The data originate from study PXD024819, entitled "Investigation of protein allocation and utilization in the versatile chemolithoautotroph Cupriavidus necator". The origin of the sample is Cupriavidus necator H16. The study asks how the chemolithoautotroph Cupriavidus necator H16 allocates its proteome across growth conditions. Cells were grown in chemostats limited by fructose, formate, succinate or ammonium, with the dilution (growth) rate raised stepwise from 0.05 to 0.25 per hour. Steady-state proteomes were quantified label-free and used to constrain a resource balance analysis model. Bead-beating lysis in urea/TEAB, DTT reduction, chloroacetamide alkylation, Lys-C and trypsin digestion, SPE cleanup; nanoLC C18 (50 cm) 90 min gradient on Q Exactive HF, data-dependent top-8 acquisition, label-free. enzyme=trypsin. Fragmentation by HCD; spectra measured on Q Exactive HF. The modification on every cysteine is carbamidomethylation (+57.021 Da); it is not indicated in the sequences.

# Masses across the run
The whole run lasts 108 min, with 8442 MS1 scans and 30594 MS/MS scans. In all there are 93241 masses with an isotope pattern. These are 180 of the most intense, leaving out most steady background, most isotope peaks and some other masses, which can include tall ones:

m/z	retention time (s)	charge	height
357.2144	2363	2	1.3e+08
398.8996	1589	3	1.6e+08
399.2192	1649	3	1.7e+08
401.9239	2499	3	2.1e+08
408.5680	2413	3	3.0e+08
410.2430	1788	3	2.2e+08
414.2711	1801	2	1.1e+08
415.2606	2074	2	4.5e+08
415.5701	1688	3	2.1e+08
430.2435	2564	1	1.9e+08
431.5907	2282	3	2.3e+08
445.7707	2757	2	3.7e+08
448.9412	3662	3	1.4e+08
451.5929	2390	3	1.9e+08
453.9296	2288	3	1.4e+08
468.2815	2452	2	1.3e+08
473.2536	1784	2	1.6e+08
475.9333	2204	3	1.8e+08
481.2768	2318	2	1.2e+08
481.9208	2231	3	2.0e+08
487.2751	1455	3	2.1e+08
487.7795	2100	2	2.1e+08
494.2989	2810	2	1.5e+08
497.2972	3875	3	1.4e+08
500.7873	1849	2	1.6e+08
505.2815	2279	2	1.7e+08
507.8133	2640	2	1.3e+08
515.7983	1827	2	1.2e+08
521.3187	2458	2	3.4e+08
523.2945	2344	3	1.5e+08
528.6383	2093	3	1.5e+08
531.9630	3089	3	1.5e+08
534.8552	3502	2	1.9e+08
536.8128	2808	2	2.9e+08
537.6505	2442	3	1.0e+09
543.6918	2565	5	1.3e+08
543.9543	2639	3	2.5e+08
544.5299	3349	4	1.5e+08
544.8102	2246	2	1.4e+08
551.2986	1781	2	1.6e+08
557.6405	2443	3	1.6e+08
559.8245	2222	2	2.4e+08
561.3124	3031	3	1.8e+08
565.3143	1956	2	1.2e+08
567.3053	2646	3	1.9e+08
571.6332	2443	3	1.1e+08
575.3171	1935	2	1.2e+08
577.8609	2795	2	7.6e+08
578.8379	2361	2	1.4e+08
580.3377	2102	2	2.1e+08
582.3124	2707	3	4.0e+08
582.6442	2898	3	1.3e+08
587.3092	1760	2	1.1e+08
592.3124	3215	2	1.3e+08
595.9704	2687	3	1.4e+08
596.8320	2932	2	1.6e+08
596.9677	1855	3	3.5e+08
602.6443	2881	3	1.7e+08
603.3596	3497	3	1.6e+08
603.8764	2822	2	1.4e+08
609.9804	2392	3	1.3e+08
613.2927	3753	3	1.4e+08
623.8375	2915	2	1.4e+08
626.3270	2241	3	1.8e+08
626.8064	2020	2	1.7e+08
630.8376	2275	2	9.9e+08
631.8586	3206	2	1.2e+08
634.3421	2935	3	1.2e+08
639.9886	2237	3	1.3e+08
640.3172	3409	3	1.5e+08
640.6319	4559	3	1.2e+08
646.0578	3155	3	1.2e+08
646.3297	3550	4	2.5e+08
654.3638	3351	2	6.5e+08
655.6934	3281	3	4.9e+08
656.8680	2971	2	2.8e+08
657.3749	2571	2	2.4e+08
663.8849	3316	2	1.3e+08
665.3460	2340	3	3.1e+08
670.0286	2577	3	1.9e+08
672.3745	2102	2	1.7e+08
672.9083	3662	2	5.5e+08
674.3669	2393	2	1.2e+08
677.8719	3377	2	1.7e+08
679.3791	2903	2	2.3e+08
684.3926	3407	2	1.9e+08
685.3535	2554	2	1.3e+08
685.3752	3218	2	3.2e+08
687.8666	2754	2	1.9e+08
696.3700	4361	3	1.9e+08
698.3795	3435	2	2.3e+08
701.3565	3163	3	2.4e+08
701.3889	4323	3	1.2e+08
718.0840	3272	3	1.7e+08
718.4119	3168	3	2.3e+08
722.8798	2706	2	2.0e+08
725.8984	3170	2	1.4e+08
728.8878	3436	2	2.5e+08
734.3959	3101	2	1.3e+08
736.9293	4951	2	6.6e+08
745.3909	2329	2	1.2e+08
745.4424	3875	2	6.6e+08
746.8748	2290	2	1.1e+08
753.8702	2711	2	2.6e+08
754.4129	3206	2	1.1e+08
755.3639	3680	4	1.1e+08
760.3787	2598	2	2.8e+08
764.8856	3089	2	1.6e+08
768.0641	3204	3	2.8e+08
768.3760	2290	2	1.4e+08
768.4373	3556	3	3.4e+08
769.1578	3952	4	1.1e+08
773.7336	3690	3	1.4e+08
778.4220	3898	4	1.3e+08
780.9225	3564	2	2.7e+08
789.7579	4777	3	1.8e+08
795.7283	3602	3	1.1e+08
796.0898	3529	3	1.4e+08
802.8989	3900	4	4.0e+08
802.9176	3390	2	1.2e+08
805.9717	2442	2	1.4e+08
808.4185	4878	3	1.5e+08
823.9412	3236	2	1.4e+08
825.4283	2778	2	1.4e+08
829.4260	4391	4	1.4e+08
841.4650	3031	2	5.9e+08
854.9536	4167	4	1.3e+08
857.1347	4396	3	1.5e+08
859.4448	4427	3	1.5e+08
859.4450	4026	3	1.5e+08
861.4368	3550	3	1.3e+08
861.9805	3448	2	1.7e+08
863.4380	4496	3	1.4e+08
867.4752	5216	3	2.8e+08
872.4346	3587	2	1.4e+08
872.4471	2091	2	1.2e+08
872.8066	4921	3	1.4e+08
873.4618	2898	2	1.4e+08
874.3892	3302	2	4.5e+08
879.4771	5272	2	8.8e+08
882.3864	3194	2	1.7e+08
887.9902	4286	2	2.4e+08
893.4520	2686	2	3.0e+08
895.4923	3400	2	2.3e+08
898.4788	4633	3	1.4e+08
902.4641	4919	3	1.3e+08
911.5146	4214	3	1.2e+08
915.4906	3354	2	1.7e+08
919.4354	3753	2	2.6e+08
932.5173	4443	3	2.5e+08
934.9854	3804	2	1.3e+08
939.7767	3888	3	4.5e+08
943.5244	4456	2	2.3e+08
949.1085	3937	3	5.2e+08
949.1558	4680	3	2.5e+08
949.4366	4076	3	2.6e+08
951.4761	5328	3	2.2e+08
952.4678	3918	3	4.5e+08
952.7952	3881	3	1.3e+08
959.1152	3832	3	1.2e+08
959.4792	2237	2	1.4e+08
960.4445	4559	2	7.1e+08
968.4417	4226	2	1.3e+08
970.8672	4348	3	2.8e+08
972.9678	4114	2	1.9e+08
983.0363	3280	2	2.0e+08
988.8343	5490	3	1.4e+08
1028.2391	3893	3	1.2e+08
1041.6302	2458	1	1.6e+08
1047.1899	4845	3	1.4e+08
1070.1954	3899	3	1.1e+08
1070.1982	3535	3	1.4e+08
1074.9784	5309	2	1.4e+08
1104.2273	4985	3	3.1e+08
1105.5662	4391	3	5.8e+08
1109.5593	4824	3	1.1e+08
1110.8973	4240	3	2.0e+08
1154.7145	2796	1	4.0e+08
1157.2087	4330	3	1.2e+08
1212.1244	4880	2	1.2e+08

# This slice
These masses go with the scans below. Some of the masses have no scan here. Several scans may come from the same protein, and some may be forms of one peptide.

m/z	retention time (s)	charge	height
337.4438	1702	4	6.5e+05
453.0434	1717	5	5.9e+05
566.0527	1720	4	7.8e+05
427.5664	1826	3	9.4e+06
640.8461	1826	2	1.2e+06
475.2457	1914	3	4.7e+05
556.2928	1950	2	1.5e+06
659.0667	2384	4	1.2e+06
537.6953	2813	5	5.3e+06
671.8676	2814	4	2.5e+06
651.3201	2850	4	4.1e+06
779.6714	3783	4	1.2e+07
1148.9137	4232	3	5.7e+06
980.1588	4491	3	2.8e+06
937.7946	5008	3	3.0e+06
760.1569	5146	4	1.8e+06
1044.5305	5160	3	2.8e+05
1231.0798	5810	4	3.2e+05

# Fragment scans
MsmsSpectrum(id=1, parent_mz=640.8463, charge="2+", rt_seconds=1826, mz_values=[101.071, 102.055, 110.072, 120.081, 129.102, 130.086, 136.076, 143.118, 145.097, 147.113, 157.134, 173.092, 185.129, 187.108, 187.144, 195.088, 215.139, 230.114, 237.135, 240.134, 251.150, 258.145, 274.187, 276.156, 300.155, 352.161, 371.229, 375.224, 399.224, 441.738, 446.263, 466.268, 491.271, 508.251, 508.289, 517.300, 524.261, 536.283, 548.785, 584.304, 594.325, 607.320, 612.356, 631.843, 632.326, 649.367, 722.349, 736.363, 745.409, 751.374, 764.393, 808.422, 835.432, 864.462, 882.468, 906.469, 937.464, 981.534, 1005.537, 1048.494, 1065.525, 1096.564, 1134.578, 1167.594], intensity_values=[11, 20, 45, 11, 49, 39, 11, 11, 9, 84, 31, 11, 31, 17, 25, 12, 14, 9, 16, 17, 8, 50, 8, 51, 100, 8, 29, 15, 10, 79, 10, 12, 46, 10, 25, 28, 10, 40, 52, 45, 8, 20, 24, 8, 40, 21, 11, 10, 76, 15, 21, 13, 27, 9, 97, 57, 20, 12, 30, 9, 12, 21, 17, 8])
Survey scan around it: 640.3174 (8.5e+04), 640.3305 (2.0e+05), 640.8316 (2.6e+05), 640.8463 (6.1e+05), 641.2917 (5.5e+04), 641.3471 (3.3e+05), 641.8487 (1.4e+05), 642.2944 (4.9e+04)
Possible sequences:
1. LADVHLDAAVEK (0.99)
What each peak is:
* 147.113 = y1+
* 276.156 = y2+
* 375.224 = y3+
* 446.263 = y4+
* 517.300 = y5+
* 632.326 = y6+
* 745.409 = y7+
* 882.468 = y8+
* 441.738 = y8++
* 981.534 = y9+
* 491.271 = y9++
* 1096.564 = y10+
* 548.785 = y10++
* 1167.594 = y11+
* 584.304 = y11++
* 185.129 = b2+
* 300.155 = b3+
* 399.224 = b4+
* 536.283 = b5+
* 649.367 = b6+
* 764.393 = b7+
* 835.432 = b8+
* 906.469 = b9+
* 1005.537 = b10+
* 1134.578 = b11+
* 129.102 = y1-H2O+
* 130.086 = y1-NH3+
* 258.145 = y2-H2O+
* 864.462 = y8-H2O+
* 157.134 = a2+
* 371.229 = a4+
* 508.289 = a5+
* 631.843 = p-H2O++
* 237.135 = internal-VH
* 251.150 = internal-HL
* 352.161 = internal-DVH
* 102.055 = imm E
* 110.072 = imm H

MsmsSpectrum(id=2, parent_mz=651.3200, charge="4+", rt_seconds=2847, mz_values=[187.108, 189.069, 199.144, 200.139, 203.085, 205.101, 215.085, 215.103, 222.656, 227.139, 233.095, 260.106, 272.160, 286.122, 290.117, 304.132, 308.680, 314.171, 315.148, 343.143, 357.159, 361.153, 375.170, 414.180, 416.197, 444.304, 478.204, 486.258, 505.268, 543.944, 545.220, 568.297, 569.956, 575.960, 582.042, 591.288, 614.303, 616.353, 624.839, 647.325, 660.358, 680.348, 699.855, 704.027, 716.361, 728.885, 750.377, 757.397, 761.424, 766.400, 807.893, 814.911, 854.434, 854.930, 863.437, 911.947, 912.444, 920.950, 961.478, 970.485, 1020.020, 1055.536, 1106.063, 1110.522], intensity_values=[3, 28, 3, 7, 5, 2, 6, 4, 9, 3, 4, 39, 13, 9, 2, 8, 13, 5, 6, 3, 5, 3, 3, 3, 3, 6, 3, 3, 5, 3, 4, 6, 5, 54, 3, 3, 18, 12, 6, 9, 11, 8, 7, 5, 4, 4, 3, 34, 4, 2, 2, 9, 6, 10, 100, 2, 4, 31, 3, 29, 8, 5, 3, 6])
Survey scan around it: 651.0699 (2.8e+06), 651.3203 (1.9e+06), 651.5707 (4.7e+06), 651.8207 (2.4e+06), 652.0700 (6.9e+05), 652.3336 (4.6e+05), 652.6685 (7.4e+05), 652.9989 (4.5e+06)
Possible sequences:
1. GMAMTAVVDPDGHAIGVFTDGDLRR isolated at M+1 (0.99)
What each peak is:
* 444.304 = y3+
* 222.656 = y3++
* 616.353 = y5+
* 308.680 = y5++
* 568.297 = y10++
* 624.839 = y11++
* 660.358 = y12++
* 728.885 = y13++
* 486.258 = y13+++
* 757.397 = y14++
* 505.268 = y14+++
* 814.911 = y15++
* 863.437 = y16++
* 575.960 = y16+++
* 920.950 = y17++
* 614.303 = y17+++
* 970.485 = y18++
* 647.325 = y18+++
* 1020.020 = y19++
* 680.348 = y19+++
* 1055.536 = y20++
* 704.027 = y20+++
* 1106.063 = y21++
* 189.069 = b2+
* 260.106 = b3+
* 961.478 = y8-H2O+
* 854.434 = y16-H2O++
* 854.930 = y16-NH3++
* 911.947 = y17-H2O++
* 912.444 = y17-NH3++
* 545.220 = b6-H2O+
* 187.108 = internal-VD-CO
* 199.144 = internal-VV
* 203.085 = internal-MA
* 205.101 = internal-MT-CO
* 215.085 = internal-MT-H2O
* 215.103 = internal-VD
* 233.095 = internal-MT
* 272.160 = internal-TAV
* 286.122 = internal-AMT-H2O
* 304.132 = internal-AMT
* 314.171 = internal-VVD
* 375.170 = internal-AMTA
* 478.204 = internal-PDGHA
* 591.288 = internal-PDGHAI

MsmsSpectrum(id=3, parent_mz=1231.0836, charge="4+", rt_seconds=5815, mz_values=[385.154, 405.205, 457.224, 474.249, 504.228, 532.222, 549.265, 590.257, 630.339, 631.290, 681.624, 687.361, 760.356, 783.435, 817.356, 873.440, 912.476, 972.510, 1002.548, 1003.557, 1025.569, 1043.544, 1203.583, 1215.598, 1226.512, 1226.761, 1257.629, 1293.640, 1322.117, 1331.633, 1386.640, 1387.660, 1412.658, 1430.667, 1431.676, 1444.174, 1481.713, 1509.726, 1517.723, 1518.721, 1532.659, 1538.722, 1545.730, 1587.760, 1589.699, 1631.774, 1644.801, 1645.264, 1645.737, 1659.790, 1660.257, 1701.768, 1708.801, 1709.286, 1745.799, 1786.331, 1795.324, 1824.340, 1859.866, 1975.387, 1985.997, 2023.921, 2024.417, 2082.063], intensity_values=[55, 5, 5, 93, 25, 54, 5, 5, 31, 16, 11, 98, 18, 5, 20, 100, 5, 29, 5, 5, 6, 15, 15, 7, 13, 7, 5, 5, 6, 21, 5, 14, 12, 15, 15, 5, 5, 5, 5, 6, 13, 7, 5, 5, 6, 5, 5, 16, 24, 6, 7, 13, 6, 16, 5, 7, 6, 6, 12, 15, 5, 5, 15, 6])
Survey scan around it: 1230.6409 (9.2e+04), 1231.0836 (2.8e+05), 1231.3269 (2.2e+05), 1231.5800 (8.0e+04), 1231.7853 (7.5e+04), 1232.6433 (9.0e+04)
Possible sequences: unidentified

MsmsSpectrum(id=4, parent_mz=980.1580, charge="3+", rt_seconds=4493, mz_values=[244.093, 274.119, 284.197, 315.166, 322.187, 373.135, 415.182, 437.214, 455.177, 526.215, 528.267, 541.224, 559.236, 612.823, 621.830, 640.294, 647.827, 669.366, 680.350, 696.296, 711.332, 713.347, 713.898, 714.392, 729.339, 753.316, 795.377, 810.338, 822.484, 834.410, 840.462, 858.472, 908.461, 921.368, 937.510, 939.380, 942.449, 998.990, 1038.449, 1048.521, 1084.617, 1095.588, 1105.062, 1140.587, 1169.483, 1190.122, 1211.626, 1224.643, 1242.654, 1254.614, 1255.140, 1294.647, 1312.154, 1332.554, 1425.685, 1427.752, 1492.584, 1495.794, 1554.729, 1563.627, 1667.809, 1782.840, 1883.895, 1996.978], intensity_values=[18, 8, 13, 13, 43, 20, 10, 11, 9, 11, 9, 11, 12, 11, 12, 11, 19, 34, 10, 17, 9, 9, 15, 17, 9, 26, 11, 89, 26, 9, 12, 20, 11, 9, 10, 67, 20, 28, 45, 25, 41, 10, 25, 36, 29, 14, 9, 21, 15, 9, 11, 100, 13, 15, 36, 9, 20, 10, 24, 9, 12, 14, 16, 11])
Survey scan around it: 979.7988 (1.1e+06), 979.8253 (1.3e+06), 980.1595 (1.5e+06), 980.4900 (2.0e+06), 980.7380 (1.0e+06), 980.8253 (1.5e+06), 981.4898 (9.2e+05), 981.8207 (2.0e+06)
Possible sequences:
1. SVQDEVALVLTDLEMPEMDGFTLTRK isolated at M+1 (0.99)
What each peak is:
* 822.484 = y7+
* 937.510 = y8+
* 1294.647 = y11+
* 647.827 = y11++
* 1425.685 = y12+
* 713.347 = y12++
* 1554.729 = y13+
* 1667.809 = y14+
* 834.410 = y14++
* 1782.840 = y15+
* 1883.895 = y16+
* 942.449 = y16++
* 1996.978 = y17+
* 998.990 = y17++
* 1048.521 = y18++
* 1105.062 = y19++
* 1140.587 = y20++
* 1190.122 = y21++
* 1312.154 = y23++
* 315.166 = b3+
* 559.236 = b5+
* 729.339 = b7+
* 541.224 = b5-H2O+
* 640.294 = b6-H2O+
* 711.332 = b7-H2O+
* 244.093 = internal-QD
* 284.197 = internal-VAL
* 373.135 = internal-QDE
* 415.182 = internal-DEVA

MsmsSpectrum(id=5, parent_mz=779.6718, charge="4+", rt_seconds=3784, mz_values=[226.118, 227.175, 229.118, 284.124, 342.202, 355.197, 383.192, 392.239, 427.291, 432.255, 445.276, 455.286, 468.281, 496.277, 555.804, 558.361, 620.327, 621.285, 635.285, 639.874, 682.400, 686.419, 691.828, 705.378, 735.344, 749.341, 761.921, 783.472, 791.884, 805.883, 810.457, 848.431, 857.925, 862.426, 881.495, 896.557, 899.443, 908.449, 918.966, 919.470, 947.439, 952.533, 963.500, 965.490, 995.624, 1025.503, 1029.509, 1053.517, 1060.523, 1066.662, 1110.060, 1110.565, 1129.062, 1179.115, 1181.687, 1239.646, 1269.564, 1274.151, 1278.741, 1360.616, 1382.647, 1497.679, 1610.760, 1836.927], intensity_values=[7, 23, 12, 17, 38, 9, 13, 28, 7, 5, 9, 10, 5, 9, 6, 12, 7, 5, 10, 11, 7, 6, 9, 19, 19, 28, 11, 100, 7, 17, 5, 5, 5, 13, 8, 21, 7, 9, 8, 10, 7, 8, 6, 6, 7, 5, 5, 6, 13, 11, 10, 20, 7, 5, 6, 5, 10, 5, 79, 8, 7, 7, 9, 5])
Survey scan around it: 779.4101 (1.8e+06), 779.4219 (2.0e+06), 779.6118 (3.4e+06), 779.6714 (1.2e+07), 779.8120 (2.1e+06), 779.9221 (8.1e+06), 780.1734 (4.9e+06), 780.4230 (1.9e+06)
Possible sequences: no confident match

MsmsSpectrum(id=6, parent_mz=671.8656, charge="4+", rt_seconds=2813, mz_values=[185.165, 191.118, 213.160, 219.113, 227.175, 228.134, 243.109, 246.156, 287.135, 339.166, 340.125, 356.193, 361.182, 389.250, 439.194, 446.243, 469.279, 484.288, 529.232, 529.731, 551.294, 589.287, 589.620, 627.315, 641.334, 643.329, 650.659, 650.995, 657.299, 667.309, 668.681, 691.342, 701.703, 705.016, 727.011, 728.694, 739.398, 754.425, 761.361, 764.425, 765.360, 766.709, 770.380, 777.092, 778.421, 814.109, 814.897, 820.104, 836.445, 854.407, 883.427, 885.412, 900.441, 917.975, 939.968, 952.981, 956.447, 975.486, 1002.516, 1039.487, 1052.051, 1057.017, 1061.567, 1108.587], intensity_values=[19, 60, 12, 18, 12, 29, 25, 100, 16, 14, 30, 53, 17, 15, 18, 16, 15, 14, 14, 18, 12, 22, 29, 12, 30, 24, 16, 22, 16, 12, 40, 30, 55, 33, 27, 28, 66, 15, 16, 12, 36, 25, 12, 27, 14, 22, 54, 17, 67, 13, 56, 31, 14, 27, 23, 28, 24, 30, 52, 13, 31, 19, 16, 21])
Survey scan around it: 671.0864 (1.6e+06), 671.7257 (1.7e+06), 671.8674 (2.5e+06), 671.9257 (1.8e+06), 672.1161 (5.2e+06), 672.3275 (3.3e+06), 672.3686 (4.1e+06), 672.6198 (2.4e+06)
Possible sequences:
1. INQLLVVDDDGRLTGALHIHDLTR (0.90)
What each peak is:
* 389.250 = y3+
* 641.334 = y5+
* 754.425 = y6+
* 446.243 = y7++
* 952.981 = y17++
* 1002.516 = y18++
* 668.681 = y18+++
* 1052.051 = y19++
* 701.703 = y19+++
* 1108.587 = y20++
* 739.398 = y20+++
* 777.092 = y21+++
* 228.134 = b2+
* 356.193 = b3+
* 469.279 = b4+
* 339.166 = b3-NH3+

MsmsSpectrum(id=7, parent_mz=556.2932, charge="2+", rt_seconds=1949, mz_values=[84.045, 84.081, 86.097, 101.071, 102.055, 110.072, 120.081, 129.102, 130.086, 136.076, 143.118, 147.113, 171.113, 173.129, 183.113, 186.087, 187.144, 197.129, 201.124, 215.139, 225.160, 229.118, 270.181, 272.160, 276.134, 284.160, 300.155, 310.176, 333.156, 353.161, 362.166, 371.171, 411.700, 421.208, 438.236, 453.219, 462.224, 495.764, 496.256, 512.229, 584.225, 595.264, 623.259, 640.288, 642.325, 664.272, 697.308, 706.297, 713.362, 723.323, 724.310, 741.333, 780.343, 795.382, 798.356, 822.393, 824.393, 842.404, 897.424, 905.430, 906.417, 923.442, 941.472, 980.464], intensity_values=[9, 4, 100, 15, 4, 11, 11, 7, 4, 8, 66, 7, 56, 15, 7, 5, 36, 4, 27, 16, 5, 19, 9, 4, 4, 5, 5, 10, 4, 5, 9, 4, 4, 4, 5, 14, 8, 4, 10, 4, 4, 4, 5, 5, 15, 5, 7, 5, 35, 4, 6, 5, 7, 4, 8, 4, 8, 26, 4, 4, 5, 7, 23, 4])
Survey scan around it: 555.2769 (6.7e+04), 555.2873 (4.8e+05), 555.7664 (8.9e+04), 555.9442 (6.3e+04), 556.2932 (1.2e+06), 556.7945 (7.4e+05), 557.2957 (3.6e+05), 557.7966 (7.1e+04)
Possible sequences:
1. AVVEAGFQYK (0.99)
What each peak is:
* 147.113 = y1+
* 310.176 = y2+
* 438.236 = y3+
* 642.325 = y5+
* 713.362 = y6+
* 842.404 = y7+
* 941.472 = y8+
* 171.113 = b2+
* 270.181 = b3+
* 129.102 = y1-H2O+
* 130.086 = y1-NH3+
* 421.208 = y3-NH3+
* 824.393 = y7-H2O+
* 143.118 = a2+
* 276.134 = internal-AGF
* 300.155 = internal-VEA
* 333.156 = internal-GFQ
* 84.045 = imm E-H2O
* 84.081 = imm K-NH3
* 101.071 = imm Q
* 102.055 = imm E
* 120.081 = imm F
* 136.076 = imm Y

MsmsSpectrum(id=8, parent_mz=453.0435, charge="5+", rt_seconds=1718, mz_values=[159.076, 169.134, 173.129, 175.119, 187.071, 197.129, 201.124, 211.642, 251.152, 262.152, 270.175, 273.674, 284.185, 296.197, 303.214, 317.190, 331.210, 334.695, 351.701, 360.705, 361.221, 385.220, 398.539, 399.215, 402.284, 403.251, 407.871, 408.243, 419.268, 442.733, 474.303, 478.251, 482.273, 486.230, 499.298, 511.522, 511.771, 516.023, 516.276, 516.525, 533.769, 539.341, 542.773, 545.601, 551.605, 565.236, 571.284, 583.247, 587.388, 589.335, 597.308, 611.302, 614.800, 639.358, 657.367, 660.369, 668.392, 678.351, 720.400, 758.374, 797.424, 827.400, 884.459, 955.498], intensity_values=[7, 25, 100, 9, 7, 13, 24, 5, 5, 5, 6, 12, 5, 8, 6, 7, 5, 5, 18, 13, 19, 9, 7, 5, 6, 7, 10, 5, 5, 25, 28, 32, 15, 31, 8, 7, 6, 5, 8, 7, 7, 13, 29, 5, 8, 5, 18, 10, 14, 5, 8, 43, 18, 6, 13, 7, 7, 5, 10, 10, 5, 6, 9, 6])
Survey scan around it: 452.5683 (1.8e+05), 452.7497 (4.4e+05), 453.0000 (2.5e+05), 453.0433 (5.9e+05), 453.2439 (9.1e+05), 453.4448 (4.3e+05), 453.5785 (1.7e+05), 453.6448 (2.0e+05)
Possible sequences:
1. SLPVVIHSSLSGEASEEHVRK (0.99)
What each peak is:
* 303.214 = y2+
* 402.284 = y3+
* 539.341 = y4+
* 270.175 = y4++
* 334.695 = y5++
* 797.424 = y6+
* 399.215 = y6++
* 884.459 = y7+
* 442.733 = y7++
* 955.498 = y8+
* 478.251 = y8++
* 542.773 = y9++
* 571.284 = y10++
* 614.800 = y11++
* 758.374 = y14++
* 551.605 = y15+++
* 201.124 = b2+
* 589.335 = b12++
* 533.769 = y9-H2O++
* 408.243 = b8-H2O++
* 173.129 = a2+
* 159.076 = internal-AS
* 169.134 = internal-PV-CO
* 187.071 = internal-GE
* 197.129 = internal-PV
* 251.152 = internal-IH
* 296.197 = internal-PVV

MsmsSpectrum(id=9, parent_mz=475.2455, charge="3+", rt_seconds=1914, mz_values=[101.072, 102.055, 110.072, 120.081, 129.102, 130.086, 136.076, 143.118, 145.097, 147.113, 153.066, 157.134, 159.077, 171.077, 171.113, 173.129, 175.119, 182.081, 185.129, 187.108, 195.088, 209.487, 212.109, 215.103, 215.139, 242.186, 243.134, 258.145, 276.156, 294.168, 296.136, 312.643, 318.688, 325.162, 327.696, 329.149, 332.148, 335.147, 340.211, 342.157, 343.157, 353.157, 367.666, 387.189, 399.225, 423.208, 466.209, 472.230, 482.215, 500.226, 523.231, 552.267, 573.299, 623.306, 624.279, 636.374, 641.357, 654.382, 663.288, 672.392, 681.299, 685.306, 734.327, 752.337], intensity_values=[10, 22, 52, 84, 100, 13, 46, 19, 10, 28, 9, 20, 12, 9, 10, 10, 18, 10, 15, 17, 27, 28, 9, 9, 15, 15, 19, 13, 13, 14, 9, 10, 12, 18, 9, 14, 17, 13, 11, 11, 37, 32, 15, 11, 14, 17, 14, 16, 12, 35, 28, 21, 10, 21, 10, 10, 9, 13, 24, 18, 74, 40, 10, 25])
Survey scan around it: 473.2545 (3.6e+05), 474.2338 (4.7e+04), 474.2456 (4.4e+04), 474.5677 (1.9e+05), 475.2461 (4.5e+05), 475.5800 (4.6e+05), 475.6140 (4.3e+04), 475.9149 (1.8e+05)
Possible sequences:
1. IKLESTAGTGHFY (0.99)
What each peak is:
* 182.081 = y1+
* 329.149 = y2+
* 466.209 = y3+
* 523.231 = y4+
* 624.279 = y5+
* 312.643 = y5++
* 681.299 = y6+
* 752.337 = y7+
* 242.186 = b2+
* 672.392 = b6+
* 663.288 = y6-H2O+
* 332.148 = y6-H2O++
* 734.327 = y7-H2O+
* 367.666 = y7-H2O++
* 654.382 = b6-H2O+
* 327.696 = b6-H2O++
* 296.136 = internal-TGH
* 342.157 = internal-GHF
* 353.157 = internal-GTGH
* 102.055 = imm E
* 110.072 = imm H
* 120.081 = imm F
* 136.076 = imm Y

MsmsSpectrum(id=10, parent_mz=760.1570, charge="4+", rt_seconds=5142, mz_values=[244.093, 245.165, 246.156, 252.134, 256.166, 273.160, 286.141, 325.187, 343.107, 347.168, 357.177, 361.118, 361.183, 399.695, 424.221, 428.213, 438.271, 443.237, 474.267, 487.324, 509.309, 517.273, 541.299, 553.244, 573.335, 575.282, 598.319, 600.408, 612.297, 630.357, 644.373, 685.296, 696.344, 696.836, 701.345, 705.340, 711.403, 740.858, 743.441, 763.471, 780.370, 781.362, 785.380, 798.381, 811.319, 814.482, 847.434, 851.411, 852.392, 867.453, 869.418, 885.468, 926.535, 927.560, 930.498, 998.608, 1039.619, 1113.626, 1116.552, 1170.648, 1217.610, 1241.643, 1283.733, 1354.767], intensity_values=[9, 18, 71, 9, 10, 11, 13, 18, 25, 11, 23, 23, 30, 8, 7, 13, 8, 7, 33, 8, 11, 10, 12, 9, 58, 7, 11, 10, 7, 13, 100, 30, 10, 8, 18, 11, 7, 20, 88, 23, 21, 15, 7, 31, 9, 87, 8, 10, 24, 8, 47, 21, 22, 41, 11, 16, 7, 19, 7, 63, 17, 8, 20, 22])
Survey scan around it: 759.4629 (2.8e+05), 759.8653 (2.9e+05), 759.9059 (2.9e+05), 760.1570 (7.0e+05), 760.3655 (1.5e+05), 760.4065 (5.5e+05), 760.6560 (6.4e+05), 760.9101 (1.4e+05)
Possible sequences:
1. EACPLNLAPTASTTAALALGDALAVAVLDAR isolated at M+1 (0.99)
What each peak is:
* 246.156 = y2+
* 361.183 = y3+
* 474.267 = y4+
* 573.335 = y5+
* 644.373 = y6+
* 743.441 = y7+
* 814.482 = y8+
* 927.560 = y9+
* 998.608 = y10+
* 1113.626 = y11+
* 1170.648 = y12+
* 1283.733 = y13+
* 1354.767 = y14+
* 361.118 = b3+
* 685.296 = b6+
* 798.381 = b7+
* 869.418 = b8+
* 343.107 = b3-H2O+
* 553.244 = b5-H2O+
* 780.370 = b7-H2O+
* 781.362 = b7-NH3+
* 851.411 = b8-H2O+
* 852.392 = b8-NH3+
* 244.093 = internal-GDA
* 256.166 = internal-AAL
* 286.141 = internal-LGD
* 325.187 = internal-PLN
* 357.177 = internal-PTAS
* 438.271 = internal-PLNL
* 509.309 = internal-PLNLA

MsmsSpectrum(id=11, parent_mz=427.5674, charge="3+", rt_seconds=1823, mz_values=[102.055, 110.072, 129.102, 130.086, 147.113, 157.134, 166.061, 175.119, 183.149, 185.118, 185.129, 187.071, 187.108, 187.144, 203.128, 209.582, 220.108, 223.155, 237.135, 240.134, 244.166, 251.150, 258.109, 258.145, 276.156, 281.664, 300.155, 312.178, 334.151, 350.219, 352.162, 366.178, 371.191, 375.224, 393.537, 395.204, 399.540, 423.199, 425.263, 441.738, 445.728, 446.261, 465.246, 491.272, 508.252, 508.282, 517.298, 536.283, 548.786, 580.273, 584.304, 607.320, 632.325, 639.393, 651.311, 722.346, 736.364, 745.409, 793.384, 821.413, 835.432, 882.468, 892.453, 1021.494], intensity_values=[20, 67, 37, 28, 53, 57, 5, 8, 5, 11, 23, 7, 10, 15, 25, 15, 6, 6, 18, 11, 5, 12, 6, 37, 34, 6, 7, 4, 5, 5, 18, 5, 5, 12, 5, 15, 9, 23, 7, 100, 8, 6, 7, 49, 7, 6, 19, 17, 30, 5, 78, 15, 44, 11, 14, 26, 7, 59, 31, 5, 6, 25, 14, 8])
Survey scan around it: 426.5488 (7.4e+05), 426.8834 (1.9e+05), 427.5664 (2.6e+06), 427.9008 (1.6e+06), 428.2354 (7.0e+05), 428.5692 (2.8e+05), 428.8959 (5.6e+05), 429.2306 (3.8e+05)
The same neutral mass as scan 1, at another charge and at about the same time. Recurring here: that scan's y5+, y6+, y7+, y8+, y8++, y9++, y10++ and y11++.
Possible sequences:
1. LADVHLDAAVEK (0.99)
What each peak is:
* 147.113 = y1+
* 276.156 = y2+
* 375.224 = y3+
* 446.261 = y4+
* 517.298 = y5+
* 632.325 = y6+
* 745.409 = y7+
* 882.468 = y8+
* 441.738 = y8++
* 491.272 = y9++
* 548.786 = y10++
* 584.304 = y11++
* 185.129 = b2+
* 300.155 = b3+
* 536.283 = b5+
* 835.432 = b8+
* 129.102 = y1-H2O+
* 130.086 = y1-NH3+
* 258.145 = y2-H2O+
* 157.134 = a2+
* 187.071 = internal-AD
* 223.155 = internal-HL-CO
* 237.135 = internal-VH
* 251.150 = internal-HL
* 258.109 = internal-DAA
* 350.219 = internal-VHL
* 352.162 = internal-DVH
* 366.178 = internal-HLD
* 371.191 = internal-LDAA
* 423.199 = internal-ADVH
* 465.246 = internal-DVHL
* 102.055 = imm E
* 110.072 = imm H

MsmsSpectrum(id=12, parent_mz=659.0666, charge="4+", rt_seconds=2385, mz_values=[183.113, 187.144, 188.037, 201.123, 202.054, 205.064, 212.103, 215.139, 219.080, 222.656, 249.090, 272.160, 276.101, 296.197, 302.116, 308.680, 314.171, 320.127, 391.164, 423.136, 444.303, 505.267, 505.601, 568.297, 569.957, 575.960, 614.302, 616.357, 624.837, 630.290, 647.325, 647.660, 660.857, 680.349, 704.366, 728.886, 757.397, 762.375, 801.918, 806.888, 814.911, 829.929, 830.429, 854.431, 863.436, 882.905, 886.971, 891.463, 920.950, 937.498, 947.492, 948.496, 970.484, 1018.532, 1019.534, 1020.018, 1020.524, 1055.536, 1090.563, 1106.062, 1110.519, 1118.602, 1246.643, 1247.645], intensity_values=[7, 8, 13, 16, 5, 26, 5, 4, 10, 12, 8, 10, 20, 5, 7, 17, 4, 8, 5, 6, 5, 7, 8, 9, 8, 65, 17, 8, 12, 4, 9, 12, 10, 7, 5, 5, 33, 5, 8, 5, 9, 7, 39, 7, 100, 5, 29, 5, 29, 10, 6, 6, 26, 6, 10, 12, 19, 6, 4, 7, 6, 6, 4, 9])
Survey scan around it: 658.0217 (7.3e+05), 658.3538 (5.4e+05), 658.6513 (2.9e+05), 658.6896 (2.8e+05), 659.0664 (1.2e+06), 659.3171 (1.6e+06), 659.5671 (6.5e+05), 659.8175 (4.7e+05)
Possible sequences:
1. GM(+15.99)AM(+15.99)TAVVDPDGHAIGVFTDGDLRR (0.99)
What each peak is:
* 444.303 = y3+
* 222.656 = y3++
* 616.357 = y5+
* 308.680 = y5++
* 568.297 = y10++
* 624.837 = y11++
* 728.886 = y13++
* 757.397 = y14++
* 505.267 = y14+++
* 814.911 = y15++
* 863.436 = y16++
* 575.960 = y16+++
* 920.950 = y17++
* 614.302 = y17+++
* 970.484 = y18++
* 647.325 = y18+++
* 1020.018 = y19++
* 680.349 = y19+++
* 1055.536 = y20++
* 1106.062 = y21++
* 205.064 = b2+
* 276.101 = b3+
* 423.136 = b4+
* 854.431 = y16-H2O++
* 212.103 = b3-CH4SO+
* 630.290 = b7-CH4SO+
* 219.080 = internal-M(+15.99)A
* 249.090 = internal-M(+15.99)T
* 272.160 = internal-TAV
* 302.116 = internal-AM(+15.99)T-H2O
* 314.171 = internal-VVD
* 320.127 = internal-AM(+15.99)T
* 391.164 = internal-AM(+15.99)TA
* 505.601 = y14+++ M+1
* 647.660 = y18+++ M+1
* 1020.524 = y19++ M+1

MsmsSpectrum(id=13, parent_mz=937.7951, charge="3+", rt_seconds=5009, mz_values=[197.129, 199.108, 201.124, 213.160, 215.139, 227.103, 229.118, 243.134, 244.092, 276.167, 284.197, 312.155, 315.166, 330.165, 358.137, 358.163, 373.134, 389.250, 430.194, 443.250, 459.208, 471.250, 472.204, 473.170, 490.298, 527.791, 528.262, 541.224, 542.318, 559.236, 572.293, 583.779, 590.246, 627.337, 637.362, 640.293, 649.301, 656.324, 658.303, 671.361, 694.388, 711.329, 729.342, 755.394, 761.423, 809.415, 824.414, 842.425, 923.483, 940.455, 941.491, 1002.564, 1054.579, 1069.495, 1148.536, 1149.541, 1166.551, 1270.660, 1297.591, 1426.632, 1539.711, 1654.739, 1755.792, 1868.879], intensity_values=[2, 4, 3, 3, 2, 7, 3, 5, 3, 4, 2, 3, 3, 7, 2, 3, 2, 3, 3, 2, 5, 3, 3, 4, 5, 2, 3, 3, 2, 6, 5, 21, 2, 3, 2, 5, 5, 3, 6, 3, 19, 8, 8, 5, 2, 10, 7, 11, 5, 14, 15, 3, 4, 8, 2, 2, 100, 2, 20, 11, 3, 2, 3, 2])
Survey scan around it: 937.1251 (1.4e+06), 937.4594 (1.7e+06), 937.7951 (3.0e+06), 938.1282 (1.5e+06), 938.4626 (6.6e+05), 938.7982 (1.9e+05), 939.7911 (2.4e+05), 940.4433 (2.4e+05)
Possible sequences:
1. SVQDEVALVLTDLEMPEMDGFTLTR isolated at M+2 (0.99)
What each peak is:
* 276.167 = y2+
* 389.250 = y3+
* 490.298 = y4+
* 637.362 = y5+
* 694.388 = y6+
* 809.415 = y7+
* 940.455 = y8+
* 1069.495 = y9+
* 1166.551 = y10+
* 583.779 = y10++
* 1297.591 = y11+
* 649.301 = y11++
* 1426.632 = y12+
* 1539.711 = y13+
* 1654.739 = y14+
* 1755.792 = y15+
* 1868.879 = y16+
* 315.166 = b3+
* 430.194 = b4+
* 559.236 = b5+
* 658.303 = b6+
* 729.342 = b7+
* 842.425 = b8+
* 941.491 = b9+
* 1054.579 = b10+
* 1270.660 = b12+
* 1148.536 = y10-H2O+
* 541.224 = b5-H2O+
* 640.293 = b6-H2O+
* 711.329 = b7-H2O+
* 824.414 = b8-H2O+
* 923.483 = b9-H2O+
* 197.129 = internal-LT-H2O
* 199.108 = internal-PE-CO
* 201.124 = internal-EV-CO
* 213.160 = internal-LV
* 215.139 = internal-LT
* 227.103 = internal-PE
* 229.118 = internal-EV
* 243.134 = internal-LE
* 244.092 = internal-QD
* 284.197 = internal-VAL
* 312.155 = internal-LTD-H2O
* 330.165 = internal-LTD
* 358.163 = internal-DLE
* 373.134 = internal-QDE
* 443.250 = internal-LTDL
* 459.208 = internal-TDLE
* 472.204 = internal-VQDE
* 473.170 = internal-PEMD
* 1149.541 = y10-H2O+ M+1

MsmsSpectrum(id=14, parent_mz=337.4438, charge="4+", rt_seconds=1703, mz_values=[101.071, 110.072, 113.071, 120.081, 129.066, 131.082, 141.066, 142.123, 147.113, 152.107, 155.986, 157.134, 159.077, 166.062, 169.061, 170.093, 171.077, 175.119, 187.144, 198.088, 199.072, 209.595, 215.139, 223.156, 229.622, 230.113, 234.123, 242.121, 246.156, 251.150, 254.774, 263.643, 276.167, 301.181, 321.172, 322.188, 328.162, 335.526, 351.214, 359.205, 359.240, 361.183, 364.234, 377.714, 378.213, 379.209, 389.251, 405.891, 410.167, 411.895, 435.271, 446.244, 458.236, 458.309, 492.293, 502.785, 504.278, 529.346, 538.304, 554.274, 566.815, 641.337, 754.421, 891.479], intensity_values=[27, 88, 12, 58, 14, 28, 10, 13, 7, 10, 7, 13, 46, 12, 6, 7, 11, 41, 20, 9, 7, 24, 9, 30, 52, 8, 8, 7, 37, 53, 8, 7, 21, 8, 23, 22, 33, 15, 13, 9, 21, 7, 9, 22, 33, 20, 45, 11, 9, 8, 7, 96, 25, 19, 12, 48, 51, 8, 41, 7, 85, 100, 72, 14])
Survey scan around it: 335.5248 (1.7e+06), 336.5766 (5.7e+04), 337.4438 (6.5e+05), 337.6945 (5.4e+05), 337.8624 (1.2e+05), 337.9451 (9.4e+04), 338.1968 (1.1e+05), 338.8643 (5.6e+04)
Against scan 6, this peptide measures about 1337.69 Da lighter. Recurring here: scan 6's y3+, y5+, y6+ and y7++.
Possible sequences:
1. LTGALHIHDLTR (0.99)
What each peak is:
* 175.119 = y1+
* 276.167 = y2+
* 389.251 = y3+
* 504.278 = y4+
* 641.337 = y5+
* 321.172 = y5++
* 754.421 = y6+
* 377.714 = y6++
* 891.479 = y7+
* 446.244 = y7++
* 502.785 = y8++
* 335.526 = y8+++
* 538.304 = y9++
* 359.205 = y9+++
* 566.815 = y10++
* 378.213 = y10+++
* 411.895 = y11+++
* 215.139 = b2+
* 187.144 = a2+
* 101.071 = internal-GA-CO
* 129.066 = internal-GA
* 131.082 = internal-TG-CO
* 141.066 = internal-TG-H2O
* 159.077 = internal-TG
* 223.156 = internal-LH-CO
* 230.113 = internal-TGA
* 251.150 = internal-LH
* 322.188 = internal-ALH
* 364.234 = internal-LHI
* 379.209 = internal-GALH
* 435.271 = internal-ALHI
* 110.072 = imm H

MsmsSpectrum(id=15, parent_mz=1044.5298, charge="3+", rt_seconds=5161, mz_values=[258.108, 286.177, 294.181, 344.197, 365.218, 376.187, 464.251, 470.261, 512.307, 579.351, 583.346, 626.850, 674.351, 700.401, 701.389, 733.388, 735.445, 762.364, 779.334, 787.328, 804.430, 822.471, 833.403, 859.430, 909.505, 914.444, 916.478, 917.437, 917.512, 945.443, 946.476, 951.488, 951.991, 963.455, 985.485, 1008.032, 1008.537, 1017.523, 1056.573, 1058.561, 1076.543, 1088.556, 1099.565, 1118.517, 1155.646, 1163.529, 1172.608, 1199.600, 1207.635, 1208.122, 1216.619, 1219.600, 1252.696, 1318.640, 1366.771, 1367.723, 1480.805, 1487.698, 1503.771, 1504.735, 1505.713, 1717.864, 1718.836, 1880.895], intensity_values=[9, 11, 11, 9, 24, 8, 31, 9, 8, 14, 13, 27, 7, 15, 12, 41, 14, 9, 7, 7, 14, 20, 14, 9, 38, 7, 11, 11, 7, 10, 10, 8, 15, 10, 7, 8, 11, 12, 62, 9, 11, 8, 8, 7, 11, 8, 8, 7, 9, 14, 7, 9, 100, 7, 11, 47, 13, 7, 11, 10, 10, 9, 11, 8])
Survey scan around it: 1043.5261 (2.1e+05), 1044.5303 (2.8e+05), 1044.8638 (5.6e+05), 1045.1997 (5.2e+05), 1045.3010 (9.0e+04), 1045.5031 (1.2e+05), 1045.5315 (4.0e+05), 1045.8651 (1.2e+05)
Possible sequences:
1. SLWGN(+0.98)GYALLGNAGEFLDPVFSSGVTIAFK (0.90)
What each peak is:
* 294.181 = y2+
* 365.218 = y3+
* 579.351 = y5+
* 735.445 = y7+
* 822.471 = y8+
* 909.505 = y9+
* 1056.573 = y10+
* 1155.646 = y11+
* 1252.696 = y12+
* 626.850 = y12++
* 1367.723 = y13+
* 1480.805 = y14+
* 779.334 = b7+
* 963.455 = b9+
* 1076.543 = b10+
* 1318.640 = b13+
* 945.443 = b9-H2O+
* 258.108 = internal-AGE
* 286.177 = internal-TIA
* 344.197 = internal-PVF
* 376.187 = internal-FLD

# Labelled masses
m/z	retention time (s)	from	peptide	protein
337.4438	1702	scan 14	LTGALHIHDLTR	gutQ
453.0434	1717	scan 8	SLPVVIHSSLSGEASEEHVRK	cheV
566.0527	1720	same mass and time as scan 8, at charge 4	SLPVVIHSSLSGEASEEHVRK	cheV
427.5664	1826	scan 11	LADVHLDAAVEK	gutQ
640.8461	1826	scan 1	LADVHLDAAVEK	gutQ
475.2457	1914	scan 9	IKLESTAGTGHFY	rpmG
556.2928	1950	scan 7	AVVEAGFQYK	Dehydrogenase (Flavoprotein) (Q0JY83)
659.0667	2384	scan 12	GM(+15.99)AM(+15.99)TAVVDPDGHAIGVFTDGDLRR	gutQ
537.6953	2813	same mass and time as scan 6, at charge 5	INQLLVVDDDGRLTGALHIHDLTR	gutQ
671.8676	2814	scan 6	INQLLVVDDDGRLTGALHIHDLTR	gutQ
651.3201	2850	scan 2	GMAMTAVVDPDGHAIGVFTDGDLRR isolated at M+1	gutQ
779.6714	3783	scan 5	unassigned	-
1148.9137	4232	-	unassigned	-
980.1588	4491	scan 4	SVQDEVALVLTDLEMPEMDGFTLTRK isolated at M+1	cheV
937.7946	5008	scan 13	SVQDEVALVLTDLEMPEMDGFTLTR isolated at M+2	cheV
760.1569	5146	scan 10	EACPLNLAPTASTTAALALGDALAVAVLDAR isolated at M+1	gutQ
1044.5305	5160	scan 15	SLWGN(+0.98)GYALLGNAGEFLDPVFSSGVTIAFK	Dehydrogenase (Flavoprotein) (Q0JY83)
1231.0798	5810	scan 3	unassigned	-

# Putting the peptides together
- Scans 1, 2, 6, 10, 11, 12 and 14: 5 peptides of Predicted sugar phosphate isomerase involved in capsule formation (gutQ, Q0KEN0). These scans cover residues 144-186, 240-264 and 306-329 of its 333 residues.
- Scans 4, 8 and 13: 3 peptides of Chemotaxis signal transduction protein CheV (cheV, Q0JZ02). These scans cover residues 243-268 and 277-297 of its 322 residues.
- Scans 7 and 15: 2 peptides of Dehydrogenase (Flavoprotein) (H16_B2509, Q0JY83). These scans cover residues 64-73 and 284-313 of its 409 residues.